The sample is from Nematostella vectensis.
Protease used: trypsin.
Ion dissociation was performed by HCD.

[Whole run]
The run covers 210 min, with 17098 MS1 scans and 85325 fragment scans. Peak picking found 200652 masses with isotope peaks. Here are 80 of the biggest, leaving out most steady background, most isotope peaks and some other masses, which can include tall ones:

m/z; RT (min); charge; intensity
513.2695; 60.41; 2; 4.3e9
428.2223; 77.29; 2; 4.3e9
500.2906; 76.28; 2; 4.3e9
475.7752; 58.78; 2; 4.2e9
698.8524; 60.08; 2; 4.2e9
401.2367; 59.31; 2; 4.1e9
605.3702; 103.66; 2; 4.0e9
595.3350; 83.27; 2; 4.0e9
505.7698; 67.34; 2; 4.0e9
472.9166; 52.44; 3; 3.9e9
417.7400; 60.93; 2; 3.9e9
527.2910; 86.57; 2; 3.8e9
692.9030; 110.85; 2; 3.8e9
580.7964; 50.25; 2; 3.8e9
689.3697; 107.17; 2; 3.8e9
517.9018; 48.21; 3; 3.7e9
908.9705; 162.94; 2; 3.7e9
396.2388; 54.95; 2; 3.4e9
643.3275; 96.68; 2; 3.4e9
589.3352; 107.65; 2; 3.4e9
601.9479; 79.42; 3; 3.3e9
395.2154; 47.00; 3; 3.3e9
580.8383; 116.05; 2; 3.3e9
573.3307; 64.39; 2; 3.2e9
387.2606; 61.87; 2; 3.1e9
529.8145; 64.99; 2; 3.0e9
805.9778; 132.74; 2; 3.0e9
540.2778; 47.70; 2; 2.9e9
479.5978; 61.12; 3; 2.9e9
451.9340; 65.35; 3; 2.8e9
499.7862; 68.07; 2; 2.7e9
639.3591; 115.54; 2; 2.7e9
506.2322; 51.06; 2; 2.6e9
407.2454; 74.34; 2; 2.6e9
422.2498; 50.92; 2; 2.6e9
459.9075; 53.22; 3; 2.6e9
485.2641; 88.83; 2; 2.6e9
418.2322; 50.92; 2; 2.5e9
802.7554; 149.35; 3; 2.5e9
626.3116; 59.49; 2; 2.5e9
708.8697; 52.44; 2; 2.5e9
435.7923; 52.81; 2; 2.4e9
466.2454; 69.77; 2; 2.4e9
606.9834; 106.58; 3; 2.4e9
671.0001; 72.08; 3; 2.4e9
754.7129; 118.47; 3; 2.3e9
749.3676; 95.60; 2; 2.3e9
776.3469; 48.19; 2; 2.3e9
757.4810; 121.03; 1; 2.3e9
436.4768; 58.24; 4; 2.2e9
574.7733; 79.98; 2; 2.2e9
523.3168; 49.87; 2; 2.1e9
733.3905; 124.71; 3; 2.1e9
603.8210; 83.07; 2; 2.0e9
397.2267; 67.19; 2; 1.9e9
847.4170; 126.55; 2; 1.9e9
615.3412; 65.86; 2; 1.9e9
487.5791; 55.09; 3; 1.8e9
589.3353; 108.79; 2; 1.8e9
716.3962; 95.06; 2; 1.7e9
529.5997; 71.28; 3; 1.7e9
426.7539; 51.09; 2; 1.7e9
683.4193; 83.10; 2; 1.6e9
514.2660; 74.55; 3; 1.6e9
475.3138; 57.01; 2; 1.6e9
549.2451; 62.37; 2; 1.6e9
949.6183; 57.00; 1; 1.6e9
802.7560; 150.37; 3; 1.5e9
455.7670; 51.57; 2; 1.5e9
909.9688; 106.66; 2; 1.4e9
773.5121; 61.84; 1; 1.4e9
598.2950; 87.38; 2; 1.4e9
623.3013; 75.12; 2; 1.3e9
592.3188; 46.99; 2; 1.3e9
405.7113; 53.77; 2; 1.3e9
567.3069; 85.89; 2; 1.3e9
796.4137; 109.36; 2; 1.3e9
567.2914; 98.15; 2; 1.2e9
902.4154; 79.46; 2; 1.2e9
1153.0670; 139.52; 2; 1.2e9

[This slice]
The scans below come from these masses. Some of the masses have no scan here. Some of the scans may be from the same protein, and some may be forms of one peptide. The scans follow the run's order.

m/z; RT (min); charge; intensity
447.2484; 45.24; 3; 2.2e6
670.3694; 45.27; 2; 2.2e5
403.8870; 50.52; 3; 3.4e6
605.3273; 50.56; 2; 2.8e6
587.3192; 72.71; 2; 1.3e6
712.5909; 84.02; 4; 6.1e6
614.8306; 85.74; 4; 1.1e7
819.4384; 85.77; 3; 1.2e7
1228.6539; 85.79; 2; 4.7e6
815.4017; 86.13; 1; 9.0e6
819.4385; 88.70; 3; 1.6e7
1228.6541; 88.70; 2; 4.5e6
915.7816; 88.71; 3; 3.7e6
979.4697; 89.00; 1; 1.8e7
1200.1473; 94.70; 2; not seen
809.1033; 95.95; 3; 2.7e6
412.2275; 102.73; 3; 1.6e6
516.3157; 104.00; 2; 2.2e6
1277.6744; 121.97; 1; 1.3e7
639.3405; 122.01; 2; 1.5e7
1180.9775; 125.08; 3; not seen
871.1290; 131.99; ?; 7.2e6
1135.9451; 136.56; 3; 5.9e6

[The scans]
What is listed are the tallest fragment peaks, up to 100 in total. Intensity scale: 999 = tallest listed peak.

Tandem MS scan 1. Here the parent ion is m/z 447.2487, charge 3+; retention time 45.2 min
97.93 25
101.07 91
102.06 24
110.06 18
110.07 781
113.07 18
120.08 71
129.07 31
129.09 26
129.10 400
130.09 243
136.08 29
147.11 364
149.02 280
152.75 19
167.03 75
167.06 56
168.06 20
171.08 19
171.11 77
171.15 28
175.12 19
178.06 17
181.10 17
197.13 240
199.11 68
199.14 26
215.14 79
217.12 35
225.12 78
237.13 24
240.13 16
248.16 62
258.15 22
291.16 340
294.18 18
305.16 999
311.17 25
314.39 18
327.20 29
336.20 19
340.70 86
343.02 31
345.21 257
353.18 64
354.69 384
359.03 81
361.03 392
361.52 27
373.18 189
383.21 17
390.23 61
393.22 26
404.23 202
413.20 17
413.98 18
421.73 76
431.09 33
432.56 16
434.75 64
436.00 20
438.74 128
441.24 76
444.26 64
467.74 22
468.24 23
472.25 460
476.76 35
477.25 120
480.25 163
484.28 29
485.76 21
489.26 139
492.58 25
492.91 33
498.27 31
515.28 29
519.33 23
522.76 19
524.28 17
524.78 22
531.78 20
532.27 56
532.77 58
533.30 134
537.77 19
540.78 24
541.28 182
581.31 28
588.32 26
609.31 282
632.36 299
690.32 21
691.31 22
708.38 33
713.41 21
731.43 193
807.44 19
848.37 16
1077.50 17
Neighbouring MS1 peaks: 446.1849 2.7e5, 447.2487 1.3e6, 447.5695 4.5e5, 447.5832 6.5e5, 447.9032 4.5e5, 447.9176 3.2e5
Potential peptides:
1. RSEVHVVSTPTK, 0.99
Ions assigned: 147.11 -> y1, 248.16 -> y2, 345.21 -> y3, 533.30 -> y5, 632.36 -> y6, 731.43 -> y7, 434.75 -> y8²⁺, 484.28 -> y9²⁺, 373.18 -> b3, 472.25 -> b4, 609.31 -> b5, 305.16 -> b5²⁺, 708.38 -> b6, 354.69 -> b6²⁺, 807.44 -> b7, 404.23 -> b7²⁺, 498.27 -> b9²⁺, 129.10 -> y1-H2O, 130.09 -> y1-NH3, 327.20 -> y3-H2O, 515.28 -> y5-H2O, 258.15 -> y5-H2O²⁺, 713.41 -> y7-H2O, 438.74 -> b8-H2O²⁺, 489.26 -> b9-H2O²⁺, 444.26 -> a4, 581.31 -> a5, 441.24 -> p-H2O³⁺, 171.11 -> internal TP-CO, 171.15 -> internal VV-CO, 181.10 -> internal TP-H2O, 199.11 -> internal TP, 199.14 -> internal VV, 237.13 -> internal VH, 336.20 -> internal VHV, 102.06 -> imm. E, 110.07 -> imm. H

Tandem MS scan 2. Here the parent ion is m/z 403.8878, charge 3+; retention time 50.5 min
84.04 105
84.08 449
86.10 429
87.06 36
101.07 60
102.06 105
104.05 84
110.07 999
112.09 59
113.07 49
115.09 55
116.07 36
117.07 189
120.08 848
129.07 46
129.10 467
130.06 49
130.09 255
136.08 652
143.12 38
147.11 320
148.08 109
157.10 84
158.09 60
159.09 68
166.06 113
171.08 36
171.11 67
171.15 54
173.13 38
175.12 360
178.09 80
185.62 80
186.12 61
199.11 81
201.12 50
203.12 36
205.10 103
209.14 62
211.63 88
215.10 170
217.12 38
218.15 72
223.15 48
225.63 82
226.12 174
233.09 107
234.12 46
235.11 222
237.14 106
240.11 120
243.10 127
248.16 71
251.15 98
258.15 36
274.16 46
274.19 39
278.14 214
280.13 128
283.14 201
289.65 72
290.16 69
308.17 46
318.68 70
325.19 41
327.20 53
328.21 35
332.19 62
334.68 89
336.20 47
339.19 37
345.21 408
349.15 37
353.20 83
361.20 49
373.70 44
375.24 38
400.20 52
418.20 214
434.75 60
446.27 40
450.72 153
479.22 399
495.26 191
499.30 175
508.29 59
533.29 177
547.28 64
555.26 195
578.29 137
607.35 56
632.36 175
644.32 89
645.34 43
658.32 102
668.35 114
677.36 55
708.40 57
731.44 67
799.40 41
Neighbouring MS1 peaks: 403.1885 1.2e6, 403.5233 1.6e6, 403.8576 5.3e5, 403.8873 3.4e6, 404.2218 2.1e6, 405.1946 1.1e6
Relative to scan 1, this peptide measures about 130.08 Da lighter. The peaks in common include that scan's y1, y2, y3, y5, y6, y7 and y8²⁺. Shifted by that mass, divided by the ion's charge: that scan's b3 to 243.10 (b2 here), b5 to 479.22 (b4 here), b5²⁺ to 240.11 (b4²⁺ here), b6 to 578.29 (b5 here), b6²⁺ to 289.65 (b5²⁺ here).
Potential peptides:
1. [Delta:H(2)C(2)]-SEVHVVSTPTK, 0.80
Ions assigned: 147.11 -> y1, 248.16 -> y2, 345.21 -> y3, 446.27 -> y4, 533.29 -> y5, 632.36 -> y6, 731.44 -> y7, 434.75 -> y8²⁺, 243.10 -> b2, 479.22 -> b4, 240.11 -> b4²⁺, 578.29 -> b5, 289.65 -> b5²⁺, 677.36 -> b6, 339.19 -> b6²⁺, 129.10 -> y1-H2O, 130.09 -> y1-NH3, 116.07 -> y2-NH3²⁺, 327.20 -> y3-H2O, 258.15 -> y5-H2O²⁺, 308.17 -> y6-NH3²⁺, 373.70 -> b7-H2O²⁺, 215.10 -> a2, 336.20 -> internal VHV, 84.04 -> imm. E-H2O, 84.08 -> imm. K-NH3, 102.06 -> imm. E, 110.07 -> imm. H

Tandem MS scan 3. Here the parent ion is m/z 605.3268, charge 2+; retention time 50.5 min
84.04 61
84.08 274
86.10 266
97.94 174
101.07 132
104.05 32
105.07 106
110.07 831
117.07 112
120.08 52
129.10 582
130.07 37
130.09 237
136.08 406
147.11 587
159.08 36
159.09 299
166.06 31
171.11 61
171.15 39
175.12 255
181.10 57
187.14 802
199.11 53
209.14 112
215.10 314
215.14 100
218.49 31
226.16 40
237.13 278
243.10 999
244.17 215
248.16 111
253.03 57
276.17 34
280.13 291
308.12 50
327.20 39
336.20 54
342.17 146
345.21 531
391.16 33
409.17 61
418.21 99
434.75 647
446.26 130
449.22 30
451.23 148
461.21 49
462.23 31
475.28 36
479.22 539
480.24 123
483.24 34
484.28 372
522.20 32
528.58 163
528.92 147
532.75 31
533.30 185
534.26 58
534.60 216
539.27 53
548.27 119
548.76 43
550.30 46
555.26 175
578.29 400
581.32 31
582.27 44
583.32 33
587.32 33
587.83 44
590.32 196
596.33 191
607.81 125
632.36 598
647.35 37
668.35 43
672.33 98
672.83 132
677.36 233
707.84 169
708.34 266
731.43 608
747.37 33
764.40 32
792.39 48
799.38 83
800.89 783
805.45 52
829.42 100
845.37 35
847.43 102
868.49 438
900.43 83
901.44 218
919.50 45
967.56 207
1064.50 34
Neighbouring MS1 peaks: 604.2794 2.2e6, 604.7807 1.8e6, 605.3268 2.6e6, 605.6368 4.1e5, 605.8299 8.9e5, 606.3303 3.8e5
Compared with scan 1, this peptide measures about 130.09 Da lighter. Shared peaks include scan 1's y1, y2, y3, y5, y6, y7, y8²⁺ and y9²⁺. Shifted by that mass: scan 1's b3 to 243.10 (b2 here), b4 to 342.17 (b3 here), b5 to 479.22 (b4 here), b6 to 578.29 (b5 here), b7 to 677.36 (b6 here).
Potential peptides:
1. [Delta:H(2)C(2)]-SEVHVVSTPTK, 0.80
Ions assigned: 147.11 -> y1, 248.16 -> y2, 345.21 -> y3, 446.26 -> y4, 533.30 -> y5, 632.36 -> y6, 731.43 -> y7, 868.49 -> y8, 434.75 -> y8²⁺, 967.56 -> y9, 484.28 -> y9²⁺, 243.10 -> b2, 342.17 -> b3, 479.22 -> b4, 578.29 -> b5, 677.36 -> b6, 764.40 -> b7, 129.10 -> y1-H2O, 130.09 -> y1-NH3, 327.20 -> y3-H2O, 475.28 -> y9-H2O²⁺, 461.21 -> b4-H2O, 847.43 -> b8-H2O, 215.10 -> a2, 451.23 -> a4, 550.30 -> a5, 596.33 -> p-H2O²⁺, 171.11 -> internal TP-CO, 181.10 -> internal TP-H2O, 199.11 -> internal TP, 209.14 -> internal VH-CO, 237.13 -> internal VH, 336.20 -> internal VHV, 84.04 -> imm. E-H2O, 84.08 -> imm. K-NH3, 110.07 -> imm. H

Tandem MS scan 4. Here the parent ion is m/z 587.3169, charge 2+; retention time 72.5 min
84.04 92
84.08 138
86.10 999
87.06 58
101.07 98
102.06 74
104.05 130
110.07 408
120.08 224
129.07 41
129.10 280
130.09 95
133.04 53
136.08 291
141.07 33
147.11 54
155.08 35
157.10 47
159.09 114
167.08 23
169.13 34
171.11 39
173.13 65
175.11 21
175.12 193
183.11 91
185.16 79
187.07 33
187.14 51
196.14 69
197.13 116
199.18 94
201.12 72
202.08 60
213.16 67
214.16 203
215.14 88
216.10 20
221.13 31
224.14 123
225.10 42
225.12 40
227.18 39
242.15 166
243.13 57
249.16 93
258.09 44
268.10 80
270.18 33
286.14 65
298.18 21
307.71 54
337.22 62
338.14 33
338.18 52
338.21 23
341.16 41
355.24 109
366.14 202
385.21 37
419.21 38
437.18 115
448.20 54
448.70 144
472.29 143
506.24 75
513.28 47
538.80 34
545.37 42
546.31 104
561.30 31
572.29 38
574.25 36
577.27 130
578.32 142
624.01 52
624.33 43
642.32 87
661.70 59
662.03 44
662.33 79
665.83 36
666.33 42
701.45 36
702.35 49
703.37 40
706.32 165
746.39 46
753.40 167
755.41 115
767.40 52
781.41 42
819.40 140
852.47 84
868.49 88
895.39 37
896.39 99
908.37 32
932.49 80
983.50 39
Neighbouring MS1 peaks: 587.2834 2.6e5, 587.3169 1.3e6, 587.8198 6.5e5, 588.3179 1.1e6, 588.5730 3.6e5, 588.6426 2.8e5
Potential peptides:
1. QLIIEASPM[Oxidation]R, 0.99
Ions assigned: 175.12 -> y1, 419.21 -> y3, 506.24 -> y4, 577.27 -> y5, 706.32 -> y6, 819.40 -> y7, 932.49 -> y8, 242.15 -> b2, 355.24 -> b3, 852.47 -> b8, 513.28 -> y5-CH4SO, 642.32 -> y6-CH4SO, 755.41 -> y7-CH4SO, 868.49 -> y8-CH4SO, 224.14 -> b2-H2O, 225.12 -> b2-NH3, 337.22 -> b3-H2O, 101.07 -> a1, 214.16 -> a2, 578.32 -> p-H2O²⁺, 84.04 -> imm. E-H2O, 86.10 -> imm. L/I, 102.06 -> imm. E, 104.05 -> imm. M

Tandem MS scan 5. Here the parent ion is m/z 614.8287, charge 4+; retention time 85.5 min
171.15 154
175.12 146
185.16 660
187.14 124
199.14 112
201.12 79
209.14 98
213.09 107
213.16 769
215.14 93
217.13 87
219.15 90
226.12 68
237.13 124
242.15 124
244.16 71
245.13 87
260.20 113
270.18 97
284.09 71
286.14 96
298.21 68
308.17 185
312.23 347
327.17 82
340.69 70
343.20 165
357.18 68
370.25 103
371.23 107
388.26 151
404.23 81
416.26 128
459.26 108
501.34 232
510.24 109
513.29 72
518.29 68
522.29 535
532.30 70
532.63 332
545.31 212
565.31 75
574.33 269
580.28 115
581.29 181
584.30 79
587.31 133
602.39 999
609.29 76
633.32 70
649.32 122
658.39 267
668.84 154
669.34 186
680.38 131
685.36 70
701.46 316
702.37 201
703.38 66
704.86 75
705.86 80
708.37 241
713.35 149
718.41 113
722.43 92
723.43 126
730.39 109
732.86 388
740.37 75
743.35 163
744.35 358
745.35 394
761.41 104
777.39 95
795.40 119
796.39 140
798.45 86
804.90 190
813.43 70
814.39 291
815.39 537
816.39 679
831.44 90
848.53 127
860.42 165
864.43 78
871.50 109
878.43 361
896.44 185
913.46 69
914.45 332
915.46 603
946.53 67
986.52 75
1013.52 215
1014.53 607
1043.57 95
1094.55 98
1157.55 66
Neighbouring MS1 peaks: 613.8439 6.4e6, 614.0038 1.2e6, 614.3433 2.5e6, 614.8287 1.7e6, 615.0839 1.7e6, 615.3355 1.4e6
Potential peptides:
1. SEVH[Carbamidomethyl]VVSTPTKDAAEFVTIQLK, 0.40
2. [Carbamidomethyl]-SEVHVVSTPTKDAAEFVTIQLK, 0.25
3. SE[Carbamidomethyl]VHVVSTPTKDAAEFVTIQLK, 0.05
These differ only in where the modification sits.
Ions assigned, taking the likeliest candidate: 260.20 -> y2, 388.26 -> y3, 501.34 -> y4, 602.39 -> y5, 701.46 -> y6, 848.53 -> y7, 609.29 -> b5, 708.37 -> b6, 795.40 -> b7, 896.44 -> b8, 1094.55 -> b10, 669.34 -> b12²⁺, 704.86 -> b13²⁺, 740.37 -> b14²⁺, 804.90 -> b15²⁺, 878.43 -> b16²⁺, 370.25 -> y3-H2O, 371.23 -> y3-NH3, 777.39 -> b7-H2O, 796.39 -> b15-NH3²⁺, 286.14 -> internal STP, 343.20 -> internal TIQ, 584.30 -> internal PTKDAA

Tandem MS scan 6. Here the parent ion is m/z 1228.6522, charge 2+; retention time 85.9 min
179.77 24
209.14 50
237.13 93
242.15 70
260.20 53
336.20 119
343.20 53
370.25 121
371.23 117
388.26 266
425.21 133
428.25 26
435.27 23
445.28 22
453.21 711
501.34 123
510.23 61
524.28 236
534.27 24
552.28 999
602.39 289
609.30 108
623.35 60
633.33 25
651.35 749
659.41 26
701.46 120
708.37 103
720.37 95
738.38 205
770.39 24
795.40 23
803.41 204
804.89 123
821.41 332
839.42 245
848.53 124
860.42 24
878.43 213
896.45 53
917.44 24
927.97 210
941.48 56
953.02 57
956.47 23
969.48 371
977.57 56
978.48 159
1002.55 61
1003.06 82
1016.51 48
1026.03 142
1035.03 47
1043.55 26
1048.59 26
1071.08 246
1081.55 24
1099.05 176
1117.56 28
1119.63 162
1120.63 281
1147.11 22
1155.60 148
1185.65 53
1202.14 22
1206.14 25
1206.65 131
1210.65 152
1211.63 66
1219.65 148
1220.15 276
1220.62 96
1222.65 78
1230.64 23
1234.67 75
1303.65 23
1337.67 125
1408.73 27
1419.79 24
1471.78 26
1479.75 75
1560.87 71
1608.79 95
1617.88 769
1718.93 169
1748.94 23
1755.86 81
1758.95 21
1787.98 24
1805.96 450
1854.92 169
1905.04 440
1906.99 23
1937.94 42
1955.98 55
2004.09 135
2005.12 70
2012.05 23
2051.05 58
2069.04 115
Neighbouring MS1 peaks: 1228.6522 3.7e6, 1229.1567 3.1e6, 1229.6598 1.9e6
Potential peptides:
1. SEVHVVSTPTK[Carbamidomethyl]DAAEFVTIQLK, 0.90
Ions assigned: 260.20 -> y2, 388.26 -> y3, 501.34 -> y4, 602.39 -> y5, 701.46 -> y6, 848.53 -> y7, 977.57 -> y8, 1048.59 -> y9, 1119.63 -> y10, 1234.67 -> y11, 1419.79 -> y12, 1617.88 -> y14, 1718.93 -> y15, 1805.96 -> y16, 1905.04 -> y17, 953.02 -> y17²⁺, 2004.09 -> y18, 1002.55 -> y18²⁺, 1071.08 -> y19²⁺, 1120.63 -> y20²⁺, 453.21 -> b4, 552.28 -> b5, 651.35 -> b6, 738.38 -> b7, 839.42 -> b8, 1222.65 -> b11, 1337.67 -> b12, 1408.73 -> b13, 1479.75 -> b14, 1608.79 -> b15, 804.89 -> b15²⁺, 1755.86 -> b16, 878.43 -> b16²⁺, 1854.92 -> b17, 927.97 -> b17²⁺, 1955.98 -> b18, 978.48 -> b18²⁺, 2069.04 -> b19, 1035.03 -> b19²⁺, 1099.05 -> b20²⁺, 1155.60 -> b21²⁺, 370.25 -> y3-H2O, 371.23 -> y3-NH3, 1787.98 -> y16-H2O, 534.27 -> b5-H2O, 633.33 -> b6-H2O, 720.37 -> b7-H2O, 821.41 -> b8-H2O, 1937.94 -> b18-H2O, 969.48 -> b18-H2O²⁺, 2051.05 -> b19-H2O, 1026.03 -> b19-H2O²⁺, 425.21 -> a4, 524.28 -> a5, 623.35 -> a6, 1219.65 -> p-H2O²⁺, 1220.15 -> p-NH3²⁺, 209.14 -> internal VH-CO, 237.13 -> internal VH, 242.15 -> internal IQ, 336.20 -> internal VHV, 343.20 -> internal TIQ, 435.27 -> internal VHVV, 1003.06 -> y18²⁺ M+1

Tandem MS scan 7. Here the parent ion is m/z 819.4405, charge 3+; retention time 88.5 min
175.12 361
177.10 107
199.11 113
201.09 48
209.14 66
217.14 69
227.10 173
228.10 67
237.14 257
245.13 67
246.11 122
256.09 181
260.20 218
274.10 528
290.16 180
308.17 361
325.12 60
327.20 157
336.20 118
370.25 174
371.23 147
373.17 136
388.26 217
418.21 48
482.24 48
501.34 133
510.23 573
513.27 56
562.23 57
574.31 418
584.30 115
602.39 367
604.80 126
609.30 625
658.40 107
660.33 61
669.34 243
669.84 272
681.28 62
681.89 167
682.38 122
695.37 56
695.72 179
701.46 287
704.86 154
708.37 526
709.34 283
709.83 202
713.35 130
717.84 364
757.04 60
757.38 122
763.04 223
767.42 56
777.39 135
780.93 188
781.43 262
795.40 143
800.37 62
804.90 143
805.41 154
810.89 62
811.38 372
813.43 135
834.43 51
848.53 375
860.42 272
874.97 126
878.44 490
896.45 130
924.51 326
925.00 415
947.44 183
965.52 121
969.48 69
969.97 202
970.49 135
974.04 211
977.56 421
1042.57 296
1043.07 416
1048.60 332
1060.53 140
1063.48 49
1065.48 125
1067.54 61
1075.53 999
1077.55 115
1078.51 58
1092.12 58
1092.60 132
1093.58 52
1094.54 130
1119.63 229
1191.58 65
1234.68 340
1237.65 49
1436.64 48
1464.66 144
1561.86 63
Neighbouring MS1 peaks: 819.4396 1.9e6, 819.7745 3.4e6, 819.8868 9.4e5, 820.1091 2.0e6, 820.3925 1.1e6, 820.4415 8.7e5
Same neutral mass as scan 6, in a different charge state, but 3 min later. A modification may sit on another residue here, which would move the fragments between the two sites. Shared peaks include scan 6's y4, y5, y6, y7, y8, y9, y10 and y11.
Potential peptides:
1. [Carbamidomethyl]-SEVHVVSTPTKDAAEFVTIQLK, 0.65
2. SE[Carbamidomethyl]VHVVSTPTKDAAEFVTIQLK, 0.05
These differ only in where the modification sits.
Ions assigned, taking the likeliest candidate: 260.20 -> y2, 388.26 -> y3, 501.34 -> y4, 602.39 -> y5, 701.46 -> y6, 848.53 -> y7, 977.56 -> y8, 1048.60 -> y9, 1119.63 -> y10, 1234.68 -> y11, 681.89 -> y12²⁺, 780.93 -> y14²⁺, 874.97 -> y16²⁺, 924.51 -> y17²⁺, 974.04 -> y18²⁺, 1042.57 -> y19²⁺, 1092.12 -> y20²⁺, 274.10 -> b2, 373.17 -> b3, 510.23 -> b4, 609.30 -> b5, 708.37 -> b6, 795.40 -> b7, 896.45 -> b8, 1094.54 -> b10, 669.34 -> b12²⁺, 704.86 -> b13²⁺, 804.90 -> b15²⁺, 878.44 -> b16²⁺, 370.25 -> y3-H2O, 371.23 -> y3-NH3, 965.52 -> y18-NH3²⁺, 256.09 -> b2-H2O, 777.39 -> b7-H2O, 660.33 -> b12-H2O²⁺, 969.48 -> b18-H2O²⁺, 969.97 -> b18-NH3²⁺, 246.11 -> a2, 813.43 -> p-H2O³⁺, 199.11 -> internal TP, 201.09 -> internal AE, 209.14 -> internal VH-CO, 237.14 -> internal VH, 327.20 -> internal PTK, 336.20 -> internal VHV, 513.27 -> internal PTKDA, 584.30 -> internal PTKDAA, 669.84 -> b12²⁺ M+1, 781.43 -> y14²⁺ M+1, 805.41 -> b15²⁺ M+1, 1043.07 -> y19²⁺ M+1

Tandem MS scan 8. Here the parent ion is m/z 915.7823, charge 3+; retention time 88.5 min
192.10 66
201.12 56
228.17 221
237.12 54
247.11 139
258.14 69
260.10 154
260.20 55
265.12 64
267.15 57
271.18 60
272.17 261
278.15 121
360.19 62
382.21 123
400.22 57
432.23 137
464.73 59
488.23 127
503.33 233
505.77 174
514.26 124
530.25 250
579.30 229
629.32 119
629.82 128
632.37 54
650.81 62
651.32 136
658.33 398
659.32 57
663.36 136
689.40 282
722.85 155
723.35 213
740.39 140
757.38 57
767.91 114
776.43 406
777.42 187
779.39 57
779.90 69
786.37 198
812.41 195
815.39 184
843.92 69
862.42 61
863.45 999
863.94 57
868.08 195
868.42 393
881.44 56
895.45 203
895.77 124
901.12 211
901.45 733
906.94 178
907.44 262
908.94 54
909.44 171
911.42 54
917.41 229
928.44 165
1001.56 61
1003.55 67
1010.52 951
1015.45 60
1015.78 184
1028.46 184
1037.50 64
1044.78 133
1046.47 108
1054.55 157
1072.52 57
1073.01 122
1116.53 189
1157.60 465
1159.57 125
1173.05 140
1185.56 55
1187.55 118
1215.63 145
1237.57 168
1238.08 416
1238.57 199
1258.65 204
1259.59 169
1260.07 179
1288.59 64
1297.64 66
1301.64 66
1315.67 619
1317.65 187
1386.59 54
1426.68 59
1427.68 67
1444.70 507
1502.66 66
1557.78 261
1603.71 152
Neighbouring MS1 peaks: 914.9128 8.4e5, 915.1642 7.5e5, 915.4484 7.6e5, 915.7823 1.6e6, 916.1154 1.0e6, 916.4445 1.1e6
Potential peptides: no peptide assigned

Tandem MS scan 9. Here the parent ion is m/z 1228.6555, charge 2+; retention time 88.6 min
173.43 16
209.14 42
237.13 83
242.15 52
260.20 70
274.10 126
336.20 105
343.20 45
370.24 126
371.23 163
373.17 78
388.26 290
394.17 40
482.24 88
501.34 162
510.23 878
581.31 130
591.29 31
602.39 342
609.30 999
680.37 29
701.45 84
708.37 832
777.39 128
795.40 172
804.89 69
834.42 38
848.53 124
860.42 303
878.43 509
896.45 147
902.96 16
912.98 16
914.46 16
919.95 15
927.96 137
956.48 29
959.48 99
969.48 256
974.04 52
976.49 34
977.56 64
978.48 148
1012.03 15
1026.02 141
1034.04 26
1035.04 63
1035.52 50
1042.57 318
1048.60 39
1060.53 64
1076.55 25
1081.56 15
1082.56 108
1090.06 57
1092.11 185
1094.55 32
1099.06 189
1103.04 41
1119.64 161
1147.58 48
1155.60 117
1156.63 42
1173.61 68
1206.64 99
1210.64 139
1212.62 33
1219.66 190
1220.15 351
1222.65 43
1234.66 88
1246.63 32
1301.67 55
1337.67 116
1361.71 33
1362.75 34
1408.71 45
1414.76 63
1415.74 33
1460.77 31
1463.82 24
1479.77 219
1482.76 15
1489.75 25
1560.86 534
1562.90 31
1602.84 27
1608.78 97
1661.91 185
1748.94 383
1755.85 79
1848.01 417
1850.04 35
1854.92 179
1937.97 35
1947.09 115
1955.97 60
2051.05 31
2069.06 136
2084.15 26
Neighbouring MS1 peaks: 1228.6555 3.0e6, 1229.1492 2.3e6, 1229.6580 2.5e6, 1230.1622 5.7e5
The same precursor as scan 6, but 3 min later. A modification may sit on another residue here, which would move the fragments between the two sites. The peaks in common include scan 6's y4, y5, y6, y7, y8, y9, y10 and y11.
Potential peptides:
1. [Carbamidomethyl]-SEVHVVSTPTKDAAEFVTIQLK, 0.80
2. SE[Carbamidomethyl]VHVVSTPTKDAAEFVTIQLK, 0.05
These differ only in where the modification sits.
Ions assigned, taking the likeliest candidate: 260.20 -> y2, 388.26 -> y3, 501.34 -> y4, 602.39 -> y5, 701.45 -> y6, 848.53 -> y7, 977.56 -> y8, 1048.60 -> y9, 1119.64 -> y10, 1234.66 -> y11, 1362.75 -> y12, 1463.82 -> y13, 1560.86 -> y14, 1661.91 -> y15, 1748.94 -> y16, 1848.01 -> y17, 1947.09 -> y18, 974.04 -> y18²⁺, 2084.15 -> y19, 1042.57 -> y19²⁺, 1092.11 -> y20²⁺, 1156.63 -> y21²⁺, 274.10 -> b2, 373.17 -> b3, 510.23 -> b4, 609.30 -> b5, 708.37 -> b6, 795.40 -> b7, 896.45 -> b8, 1094.55 -> b10, 1222.65 -> b11, 1337.67 -> b12, 1408.71 -> b13, 1608.78 -> b15, 804.89 -> b15²⁺, 1755.85 -> b16, 878.43 -> b16²⁺, 1854.92 -> b17, 927.96 -> b17²⁺, 1955.97 -> b18, 978.48 -> b18²⁺, 2069.06 -> b19, 1035.04 -> b19²⁺, 1099.06 -> b20²⁺, 1155.60 -> b21²⁺, 370.24 -> y3-H2O, 371.23 -> y3-NH3, 591.29 -> b5-H2O, 777.39 -> b7-H2O, 1937.97 -> b18-H2O, 969.48 -> b18-H2O²⁺, 2051.05 -> b19-H2O, 1026.02 -> b19-H2O²⁺, 1090.06 -> b20-H2O²⁺, 482.24 -> a4, 581.31 -> a5, 680.37 -> a6, 1219.66 -> p-H2O²⁺, 1220.15 -> p-NH3²⁺, 209.14 -> internal VH-CO, 237.13 -> internal VH, 242.15 -> internal IQ, 336.20 -> internal VHV, 343.20 -> internal TIQ

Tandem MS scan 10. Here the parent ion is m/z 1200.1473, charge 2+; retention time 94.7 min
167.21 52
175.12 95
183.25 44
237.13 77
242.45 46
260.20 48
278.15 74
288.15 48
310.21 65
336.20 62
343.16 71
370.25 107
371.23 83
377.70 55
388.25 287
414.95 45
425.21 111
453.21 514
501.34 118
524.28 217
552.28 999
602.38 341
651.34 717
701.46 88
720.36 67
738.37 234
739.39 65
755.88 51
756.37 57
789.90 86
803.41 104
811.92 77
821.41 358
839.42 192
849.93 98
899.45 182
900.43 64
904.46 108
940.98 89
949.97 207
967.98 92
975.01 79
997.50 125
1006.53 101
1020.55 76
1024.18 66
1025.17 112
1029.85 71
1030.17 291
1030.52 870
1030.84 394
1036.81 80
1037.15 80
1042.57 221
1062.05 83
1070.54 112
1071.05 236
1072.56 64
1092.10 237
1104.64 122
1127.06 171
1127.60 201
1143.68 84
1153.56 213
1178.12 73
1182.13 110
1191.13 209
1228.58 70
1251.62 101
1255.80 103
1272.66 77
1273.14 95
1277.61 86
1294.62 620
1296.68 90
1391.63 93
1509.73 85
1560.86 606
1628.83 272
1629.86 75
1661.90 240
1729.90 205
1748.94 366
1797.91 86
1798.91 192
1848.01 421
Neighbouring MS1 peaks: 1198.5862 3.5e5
Against scan 6, this peptide measures about 57.01 Da lighter. The peaks in common include that scan's b6, b7, b8, y2, y3, y4, y5 and y6. Moved by the same mass, divided by the ion's charge: scan 6's b16²⁺ to 849.93, b17 to 1797.91, b17²⁺ to 899.45, b18²⁺ to 949.97, b19²⁺ to 1006.53.
Potential peptides:
1. SEVHVVSTPTKDAAEFVTIQLK, 0.99
Ions assigned: 260.20 -> y2, 388.25 -> y3, 501.34 -> y4, 602.38 -> y5, 701.46 -> y6, 1560.86 -> y14, 1661.90 -> y15, 1748.94 -> y16, 1848.01 -> y17, 1042.57 -> y19²⁺, 1092.10 -> y20²⁺, 453.21 -> b4, 552.28 -> b5, 651.34 -> b6, 738.37 -> b7, 839.42 -> b8, 849.93 -> b16²⁺, 1797.91 -> b17, 899.45 -> b17²⁺, 949.97 -> b18²⁺, 1006.53 -> b19²⁺, 1070.54 -> b20²⁺, 370.25 -> y3-H2O, 371.23 -> y3-NH3, 720.36 -> b7-H2O, 821.41 -> b8-H2O, 940.98 -> b18-H2O²⁺, 997.50 -> b19-H2O²⁺, 1062.05 -> b20-NH3²⁺, 425.21 -> a4, 524.28 -> a5, 1191.13 -> p-H2O²⁺, 237.13 -> internal VH, 336.20 -> internal VHV, 1071.05 -> b20²⁺ M+1

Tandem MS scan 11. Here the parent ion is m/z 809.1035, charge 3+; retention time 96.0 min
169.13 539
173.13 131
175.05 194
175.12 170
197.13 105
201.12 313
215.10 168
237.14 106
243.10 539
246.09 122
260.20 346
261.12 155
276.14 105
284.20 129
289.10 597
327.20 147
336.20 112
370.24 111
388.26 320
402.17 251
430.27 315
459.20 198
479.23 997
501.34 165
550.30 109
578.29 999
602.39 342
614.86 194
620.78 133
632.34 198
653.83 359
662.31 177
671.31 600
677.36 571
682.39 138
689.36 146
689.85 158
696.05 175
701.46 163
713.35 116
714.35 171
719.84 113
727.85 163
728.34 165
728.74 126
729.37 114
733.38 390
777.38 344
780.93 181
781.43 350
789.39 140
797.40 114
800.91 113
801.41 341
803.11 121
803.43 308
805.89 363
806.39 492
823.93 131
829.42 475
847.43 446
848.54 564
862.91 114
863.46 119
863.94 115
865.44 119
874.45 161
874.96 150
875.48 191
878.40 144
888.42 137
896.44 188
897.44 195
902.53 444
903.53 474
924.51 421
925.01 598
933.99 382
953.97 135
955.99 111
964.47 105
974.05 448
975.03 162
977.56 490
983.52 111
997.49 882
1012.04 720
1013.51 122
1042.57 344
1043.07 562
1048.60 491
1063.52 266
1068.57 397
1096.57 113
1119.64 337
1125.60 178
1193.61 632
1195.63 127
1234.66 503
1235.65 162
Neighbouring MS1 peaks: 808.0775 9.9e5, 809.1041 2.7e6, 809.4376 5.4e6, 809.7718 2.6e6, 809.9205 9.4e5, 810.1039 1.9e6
Compared with scan 10, the neutral mass is about 26.01 Da heavier. Shared peaks include scan 10's y2, y3, y4, y5, y6 and y19²⁺. Shifted by that mass: that scan's b4 to 479.23, b5 to 578.29, b6 to 677.36, b8 to 865.44.
Potential peptides:
1. [Delta:H(2)C(2)]-SEVHVVSTPTKDAAEFVTIQLK, 0.80
Ions assigned: 260.20 -> y2, 388.26 -> y3, 501.34 -> y4, 602.39 -> y5, 701.46 -> y6, 848.54 -> y7, 977.56 -> y8, 1048.60 -> y9, 1119.64 -> y10, 1234.66 -> y11, 780.93 -> y14²⁺, 874.96 -> y16²⁺, 924.51 -> y17²⁺, 974.05 -> y18²⁺, 1042.57 -> y19²⁺, 243.10 -> b2, 479.23 -> b4, 578.29 -> b5, 677.36 -> b6, 865.44 -> b8, 1063.52 -> b10, 653.83 -> b12²⁺, 689.36 -> b13²⁺, 789.39 -> b15²⁺, 370.24 -> y3-H2O, 847.43 -> b8-H2O, 953.97 -> b18-H2O²⁺, 215.10 -> a2, 550.30 -> a5, 803.11 -> p-H2O³⁺, 803.43 -> p-NH3³⁺, 327.20 -> internal PTK, 336.20 -> internal VHV, 925.01 -> y17²⁺ M+1, 1043.07 -> y19²⁺ M+1

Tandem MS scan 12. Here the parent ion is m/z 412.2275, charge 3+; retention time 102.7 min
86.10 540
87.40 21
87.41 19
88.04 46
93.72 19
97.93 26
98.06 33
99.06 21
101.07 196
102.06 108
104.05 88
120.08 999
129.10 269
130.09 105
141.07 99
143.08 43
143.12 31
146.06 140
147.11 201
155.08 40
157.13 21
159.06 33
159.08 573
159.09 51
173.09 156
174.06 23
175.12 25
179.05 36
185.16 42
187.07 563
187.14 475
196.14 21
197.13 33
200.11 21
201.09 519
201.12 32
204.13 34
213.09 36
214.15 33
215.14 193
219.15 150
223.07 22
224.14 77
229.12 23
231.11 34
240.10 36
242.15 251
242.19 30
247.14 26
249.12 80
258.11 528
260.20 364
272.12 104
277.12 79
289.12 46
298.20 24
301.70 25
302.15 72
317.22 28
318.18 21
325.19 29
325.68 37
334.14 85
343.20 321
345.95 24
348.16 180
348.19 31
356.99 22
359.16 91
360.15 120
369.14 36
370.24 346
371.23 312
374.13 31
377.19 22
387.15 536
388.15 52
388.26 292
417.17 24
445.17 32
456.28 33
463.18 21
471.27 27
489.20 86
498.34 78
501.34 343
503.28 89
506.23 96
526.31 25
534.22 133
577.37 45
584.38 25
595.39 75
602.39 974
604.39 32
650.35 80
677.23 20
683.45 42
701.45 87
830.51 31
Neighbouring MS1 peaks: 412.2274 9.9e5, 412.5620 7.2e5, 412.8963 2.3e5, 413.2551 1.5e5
Against scan 10, this peptide measures about 1164.62 Da lighter. Recurring here: that scan's y2, y3, y4, y5 and y6.
Potential peptides:
1. DAAEFVTIQLK, 0.99
Ions assigned: 147.11 -> y1, 260.20 -> y2, 388.26 -> y3, 501.34 -> y4, 602.39 -> y5, 301.70 -> y5²⁺, 701.45 -> y6, 187.07 -> b2, 258.11 -> b3, 387.15 -> b4, 534.22 -> b5, 129.10 -> y1-H2O, 130.09 -> y1-NH3, 242.19 -> y2-H2O, 370.24 -> y3-H2O, 371.23 -> y3-NH3, 584.38 -> y5-H2O, 683.45 -> y6-H2O, 830.51 -> y7-H2O, 240.10 -> b3-H2O, 369.14 -> b4-H2O, 88.04 -> a1, 159.08 -> a2, 359.16 -> a4, 506.23 -> a5, 143.08 -> internal AA, 173.09 -> internal AE-CO, 187.14 -> internal TI-CO, 197.13 -> internal TI-H2O, 201.09 -> internal AE, 201.12 -> internal VT, 214.15 -> internal IQ-CO, 215.14 -> internal TI, 219.15 -> internal FV-CO, 242.15 -> internal IQ, 247.14 -> internal FV, 249.12 -> internal EF-CO, 272.12 -> internal AAE, 277.12 -> internal EF, 325.19 -> internal TIQ-H2O, 343.20 -> internal TIQ, 348.16 -> internal AEF, 348.19 -> internal FVT, 456.28 -> internal TIQL, 86.10 -> imm. L/I, 101.07 -> imm. Q, 102.06 -> imm. E, 120.08 -> imm. F

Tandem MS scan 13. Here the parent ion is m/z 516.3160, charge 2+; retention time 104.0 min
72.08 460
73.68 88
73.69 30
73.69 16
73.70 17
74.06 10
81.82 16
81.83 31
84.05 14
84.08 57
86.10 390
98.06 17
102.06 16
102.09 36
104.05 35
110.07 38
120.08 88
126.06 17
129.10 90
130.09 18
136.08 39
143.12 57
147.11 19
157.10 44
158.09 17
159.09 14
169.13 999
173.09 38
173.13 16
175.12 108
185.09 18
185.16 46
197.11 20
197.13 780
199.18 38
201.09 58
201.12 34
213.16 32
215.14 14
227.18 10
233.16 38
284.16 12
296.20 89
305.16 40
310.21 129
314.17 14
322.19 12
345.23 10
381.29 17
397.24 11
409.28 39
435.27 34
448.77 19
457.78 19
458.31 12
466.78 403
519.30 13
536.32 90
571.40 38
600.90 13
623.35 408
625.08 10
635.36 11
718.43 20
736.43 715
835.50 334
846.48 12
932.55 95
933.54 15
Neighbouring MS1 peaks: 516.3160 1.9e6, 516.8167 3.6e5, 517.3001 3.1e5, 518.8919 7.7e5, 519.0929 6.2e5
Potential peptides:
1. VPVLSTLFR, 0.99
Ions assigned: 175.12 -> y1, 322.19 -> y2, 435.27 -> y3, 536.32 -> y4, 623.35 -> y5, 736.43 -> y6, 835.50 -> y7, 932.55 -> y8, 466.78 -> y8²⁺, 197.13 -> b2, 296.20 -> b3, 409.28 -> b4, 158.09 -> y1-NH3, 305.16 -> y2-NH3, 519.30 -> y4-NH3, 718.43 -> y6-H2O, 457.78 -> y8-H2O²⁺, 169.13 -> a2, 381.29 -> a4, 173.13 -> internal LS-CO, 185.16 -> internal VL-CO, 201.12 -> internal LS, 213.16 -> internal VL, 215.14 -> internal TL, 310.21 -> internal PVL, 397.24 -> internal PVLS, 72.08 -> imm. V, 74.06 -> imm. T, 86.10 -> imm. L/I, 120.08 -> imm. F

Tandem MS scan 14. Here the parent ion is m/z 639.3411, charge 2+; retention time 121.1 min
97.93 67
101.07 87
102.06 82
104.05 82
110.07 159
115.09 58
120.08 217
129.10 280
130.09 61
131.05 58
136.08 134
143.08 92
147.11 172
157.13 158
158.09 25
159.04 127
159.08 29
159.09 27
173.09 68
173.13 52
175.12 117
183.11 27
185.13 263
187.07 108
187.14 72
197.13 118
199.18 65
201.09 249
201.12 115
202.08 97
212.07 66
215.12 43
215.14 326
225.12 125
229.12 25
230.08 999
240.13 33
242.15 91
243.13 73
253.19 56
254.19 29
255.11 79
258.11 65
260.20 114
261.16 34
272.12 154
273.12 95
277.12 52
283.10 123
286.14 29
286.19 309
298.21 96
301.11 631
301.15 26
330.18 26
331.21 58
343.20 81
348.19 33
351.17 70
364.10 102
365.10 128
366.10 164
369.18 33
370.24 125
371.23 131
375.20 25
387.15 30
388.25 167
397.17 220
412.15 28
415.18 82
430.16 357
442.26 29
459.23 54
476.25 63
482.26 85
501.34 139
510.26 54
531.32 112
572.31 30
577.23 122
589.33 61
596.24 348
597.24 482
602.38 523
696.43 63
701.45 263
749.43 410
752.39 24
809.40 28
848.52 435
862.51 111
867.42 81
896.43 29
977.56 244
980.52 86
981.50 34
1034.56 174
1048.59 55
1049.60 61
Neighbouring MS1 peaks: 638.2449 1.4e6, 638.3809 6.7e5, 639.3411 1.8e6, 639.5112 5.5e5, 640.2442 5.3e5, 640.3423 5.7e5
Relative to scan 12, the neutral mass is about 43.01 Da heavier. Recurring here: that scan's y1, y2, y3, y4 and y6. Shifted by that mass: scan 12's b2 to 230.08, b3 to 301.11, b4 to 430.16, b5 to 577.23.
Potential peptides:
1. [Carbamyl]-DAAEFVTIQLK, 0.90
Ions assigned: 147.11 -> y1, 260.20 -> y2, 388.25 -> y3, 501.34 -> y4, 701.45 -> y6, 848.52 -> y7, 977.56 -> y8, 1048.59 -> y9, 159.04 -> b1, 230.08 -> b2, 301.11 -> b3, 430.16 -> b4, 577.23 -> b5, 129.10 -> y1-H2O, 130.09 -> y1-NH3, 370.24 -> y3-H2O, 371.23 -> y3-NH3, 212.07 -> b2-H2O, 283.10 -> b3-H2O, 412.15 -> b4-H2O, 131.05 -> a1, 202.08 -> a2, 273.12 -> a3, 115.09 -> internal AA-CO, 143.08 -> internal AA, 173.09 -> internal AE-CO, 173.13 -> internal VT-CO, 183.11 -> internal VT-H2O, 187.14 -> internal TI-CO, 197.13 -> internal TI-H2O, 201.09 -> internal AE, 201.12 -> internal VT, 215.14 -> internal TI, 242.15 -> internal IQ, 272.12 -> internal AAE, 277.12 -> internal EF, 343.20 -> internal TIQ, 442.26 -> internal VTIQ, 101.07 -> imm. Q, 102.06 -> imm. E, 120.08 -> imm. F, 1049.60 -> y9 M+1

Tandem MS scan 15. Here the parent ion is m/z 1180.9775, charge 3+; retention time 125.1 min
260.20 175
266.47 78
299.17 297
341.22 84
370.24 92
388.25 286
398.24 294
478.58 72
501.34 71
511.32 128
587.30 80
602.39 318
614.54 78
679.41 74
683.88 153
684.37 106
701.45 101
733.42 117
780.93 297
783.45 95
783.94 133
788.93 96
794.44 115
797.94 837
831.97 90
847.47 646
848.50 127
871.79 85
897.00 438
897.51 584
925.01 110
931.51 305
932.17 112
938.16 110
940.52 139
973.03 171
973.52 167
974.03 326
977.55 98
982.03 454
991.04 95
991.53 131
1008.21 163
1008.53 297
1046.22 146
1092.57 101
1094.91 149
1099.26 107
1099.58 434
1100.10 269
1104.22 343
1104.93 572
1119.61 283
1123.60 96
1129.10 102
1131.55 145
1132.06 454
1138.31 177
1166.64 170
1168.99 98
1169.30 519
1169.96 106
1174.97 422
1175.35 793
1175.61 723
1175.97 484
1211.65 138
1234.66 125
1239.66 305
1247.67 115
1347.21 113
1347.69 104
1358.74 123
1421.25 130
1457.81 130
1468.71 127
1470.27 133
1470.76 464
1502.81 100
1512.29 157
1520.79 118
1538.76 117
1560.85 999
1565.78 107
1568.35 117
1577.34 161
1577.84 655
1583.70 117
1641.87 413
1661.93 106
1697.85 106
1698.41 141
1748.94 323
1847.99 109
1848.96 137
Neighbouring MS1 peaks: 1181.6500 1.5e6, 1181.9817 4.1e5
Compared with scan 6, the neutral mass is about 1084.62 Da heavier. The peaks in common include scan 6's y2, y3, y4, y5, y6 and y11. Shifted by that mass, divided by the ion's charge: scan 6's b15²⁺ to 1347.21 (b25²⁺ here), b17²⁺ to 1470.27 (b27²⁺ here), b18²⁺ to 1520.79 (b28²⁺ here), b19²⁺ to 1577.34 (b29²⁺ here).
Potential peptides:
1. EVPVLSTLFRSEVHVVSTPTKDAAEFVTIQLK, 0.98
Ions assigned: 260.20 -> y2, 388.25 -> y3, 501.34 -> y4, 602.39 -> y5, 701.45 -> y6, 977.55 -> y8, 1234.66 -> y11, 1560.85 -> y14, 780.93 -> y14²⁺, 1661.93 -> y15, 1748.94 -> y16, 1847.99 -> y17, 974.03 -> y18²⁺, 1358.74 -> b12, 1457.81 -> b13, 797.94 -> b14²⁺, 847.47 -> b15²⁺, 897.00 -> b16²⁺, 940.52 -> b17²⁺, 991.04 -> b18²⁺, 1211.65 -> b22²⁺, 1347.21 -> b25²⁺, 1470.27 -> b27²⁺, 1520.79 -> b28²⁺, 1577.34 -> b29²⁺, 370.24 -> y3-H2O, 1577.84 -> b14-NH3, 788.93 -> b14-H2O²⁺, 931.51 -> b17-H2O²⁺, 982.03 -> b18-H2O²⁺, 1512.29 -> b28-NH3²⁺, 1568.35 -> b29-H2O²⁺, 1174.97 -> p-H2O³⁺, 897.51 -> b16²⁺ M+1

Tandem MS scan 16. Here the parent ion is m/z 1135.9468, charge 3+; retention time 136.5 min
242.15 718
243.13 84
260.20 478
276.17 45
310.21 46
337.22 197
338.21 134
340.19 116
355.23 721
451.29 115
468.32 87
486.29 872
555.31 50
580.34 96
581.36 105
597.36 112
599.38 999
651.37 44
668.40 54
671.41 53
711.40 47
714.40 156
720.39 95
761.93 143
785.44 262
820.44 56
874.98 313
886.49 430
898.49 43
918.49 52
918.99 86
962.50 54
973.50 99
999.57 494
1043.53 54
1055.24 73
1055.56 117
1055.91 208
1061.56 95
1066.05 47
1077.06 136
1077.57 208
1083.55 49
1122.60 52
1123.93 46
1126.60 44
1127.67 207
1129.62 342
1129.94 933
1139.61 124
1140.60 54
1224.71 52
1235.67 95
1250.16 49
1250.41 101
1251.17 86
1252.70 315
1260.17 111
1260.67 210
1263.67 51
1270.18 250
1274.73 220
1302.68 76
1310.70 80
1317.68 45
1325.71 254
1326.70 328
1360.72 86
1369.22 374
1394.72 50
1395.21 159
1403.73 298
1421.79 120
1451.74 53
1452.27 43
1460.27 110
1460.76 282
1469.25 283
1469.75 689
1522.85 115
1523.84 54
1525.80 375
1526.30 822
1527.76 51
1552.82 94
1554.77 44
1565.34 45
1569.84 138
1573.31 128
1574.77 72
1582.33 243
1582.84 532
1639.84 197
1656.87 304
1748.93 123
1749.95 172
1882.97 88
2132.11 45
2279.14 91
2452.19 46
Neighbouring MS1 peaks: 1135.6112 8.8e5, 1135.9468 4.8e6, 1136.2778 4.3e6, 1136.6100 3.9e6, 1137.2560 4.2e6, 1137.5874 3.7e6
Potential peptides:
1. QLIIEASPMRLPGYSPETFFKLTADLPELK at M+1, 0.99
Ions assigned: 260.20 -> y2, 486.29 -> y4, 599.38 -> y5, 714.40 -> y6, 785.44 -> y7, 886.49 -> y8, 999.57 -> y9, 1127.67 -> y10, 1274.73 -> y11, 1421.79 -> y12, 711.40 -> y12²⁺, 1522.85 -> y13, 761.93 -> y13²⁺, 1748.93 -> y15, 874.98 -> y15²⁺, 918.49 -> y16²⁺, 1077.06 -> y19²⁺, 1325.71 -> y23²⁺, 1369.22 -> y24²⁺, 1469.25 -> y26²⁺, 1525.80 -> y27²⁺, 1582.33 -> y28²⁺, 242.15 -> b2, 355.23 -> b3, 468.32 -> b4, 597.36 -> b5, 668.40 -> b6, 1139.61 -> b10, 1252.70 -> b11, 1569.84 -> b14, 1656.87 -> b15, 1882.97 -> b17, 1066.05 -> b19²⁺, 1260.17 -> b22²⁺, 1310.70 -> b23²⁺, 1403.73 -> b25²⁺, 1460.27 -> b26²⁺, 1573.31 -> b28²⁺, 581.36 -> y5-H2O, 1460.76 -> y26-NH3²⁺, 337.22 -> b3-H2O, 338.21 -> b3-NH3, 451.29 -> b4-NH3, 580.34 -> b5-NH3, 651.37 -> b6-NH3, 1122.60 -> b10-NH3, 1235.67 -> b11-NH3, 1552.82 -> b14-NH3, 1639.84 -> b15-NH3, 820.44 -> b15-NH3²⁺, 1251.17 -> b22-H2O²⁺, 1394.72 -> b25-H2O²⁺, 1395.21 -> b25-NH3²⁺, 1451.74 -> b26-NH3²⁺, 1224.71 -> a11, 1129.62 -> p-H2O³⁺, 1129.94 -> p-NH3³⁺, 243.13 -> internal IE, 276.17 -> internal FK, 340.19 -> internal LPE, 918.99 -> y16²⁺ M+1, 1077.57 -> y19²⁺ M+1, 1260.67 -> b22²⁺ M+1, 1469.75 -> y26²⁺ M+1, 1526.30 -> y27²⁺ M+1, 1582.84 -> y28²⁺ M+1

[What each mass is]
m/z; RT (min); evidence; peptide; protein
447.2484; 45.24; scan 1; RSEVHVVSTPTK; Vitellogenin (A7S177)
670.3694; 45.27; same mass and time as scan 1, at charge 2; RSEVHVVSTPTK; Vitellogenin (A7S177)
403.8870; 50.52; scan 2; [Delta:H(2)C(2)]-SEVHVVSTPTK (uncertain); Vitellogenin (A7S177), if the peptide is right
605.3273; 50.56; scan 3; [Delta:H(2)C(2)]-SEVHVVSTPTK (uncertain); Vitellogenin (A7S177), if the peptide is right
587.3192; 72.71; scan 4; QLIIEASPM[Oxidation]R; Vitellogenin (A7S177)
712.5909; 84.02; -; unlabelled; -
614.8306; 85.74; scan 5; SEVH[Carbamidomethyl]VVSTPTKDAAEFVTIQLK (only a guess); Vitellogenin (A7S177), if the peptide is right
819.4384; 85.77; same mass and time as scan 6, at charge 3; SEVHVVSTPTK[Carbamidomethyl]DAAEFVTIQLK; Vitellogenin (A7S177)
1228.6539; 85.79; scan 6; SEVHVVSTPTK[Carbamidomethyl]DAAEFVTIQLK; Vitellogenin (A7S177)
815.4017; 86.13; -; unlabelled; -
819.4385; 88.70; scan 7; [Carbamidomethyl]-SEVHVVSTPTKDAAEFVTIQLK (uncertain); Vitellogenin (A7S177), if the peptide is right
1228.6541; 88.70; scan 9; [Carbamidomethyl]-SEVHVVSTPTKDAAEFVTIQLK (site uncertain); Vitellogenin (A7S177)
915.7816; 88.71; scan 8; unlabelled; -
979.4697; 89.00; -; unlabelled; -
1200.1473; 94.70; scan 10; SEVHVVSTPTKDAAEFVTIQLK; Vitellogenin (A7S177)
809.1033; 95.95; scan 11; [Delta:H(2)C(2)]-SEVHVVSTPTKDAAEFVTIQLK (uncertain); Vitellogenin (A7S177), if the peptide is right
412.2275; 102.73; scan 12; DAAEFVTIQLK; Vitellogenin (A7S177)
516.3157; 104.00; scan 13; VPVLSTLFR; Vitellogenin (A7S177)
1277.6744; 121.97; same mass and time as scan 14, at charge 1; [Carbamyl]-DAAEFVTIQLK; Vitellogenin (A7S177)
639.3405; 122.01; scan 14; [Carbamyl]-DAAEFVTIQLK; Vitellogenin (A7S177)
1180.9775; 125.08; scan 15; EVPVLSTLFRSEVHVVSTPTKDAAEFVTIQLK; Vitellogenin (A7S177)
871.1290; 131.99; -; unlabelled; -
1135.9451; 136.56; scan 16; QLIIEASPMRLPGYSPETFFKLTADLPELK at M+1; Vitellogenin (A7S177)

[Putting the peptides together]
- Scans 1, 4, 6, 9, 10, 12, 13, 14, 15 and 16: 7 peptides of Vitellogenin (NEMVEDRAFT_v1g205229, A7S177). These scans cover residues 1094-1125 and 1163-1192 of its 1488 residues. Scans 2, 3, 5, 7 and 11 may belong here too.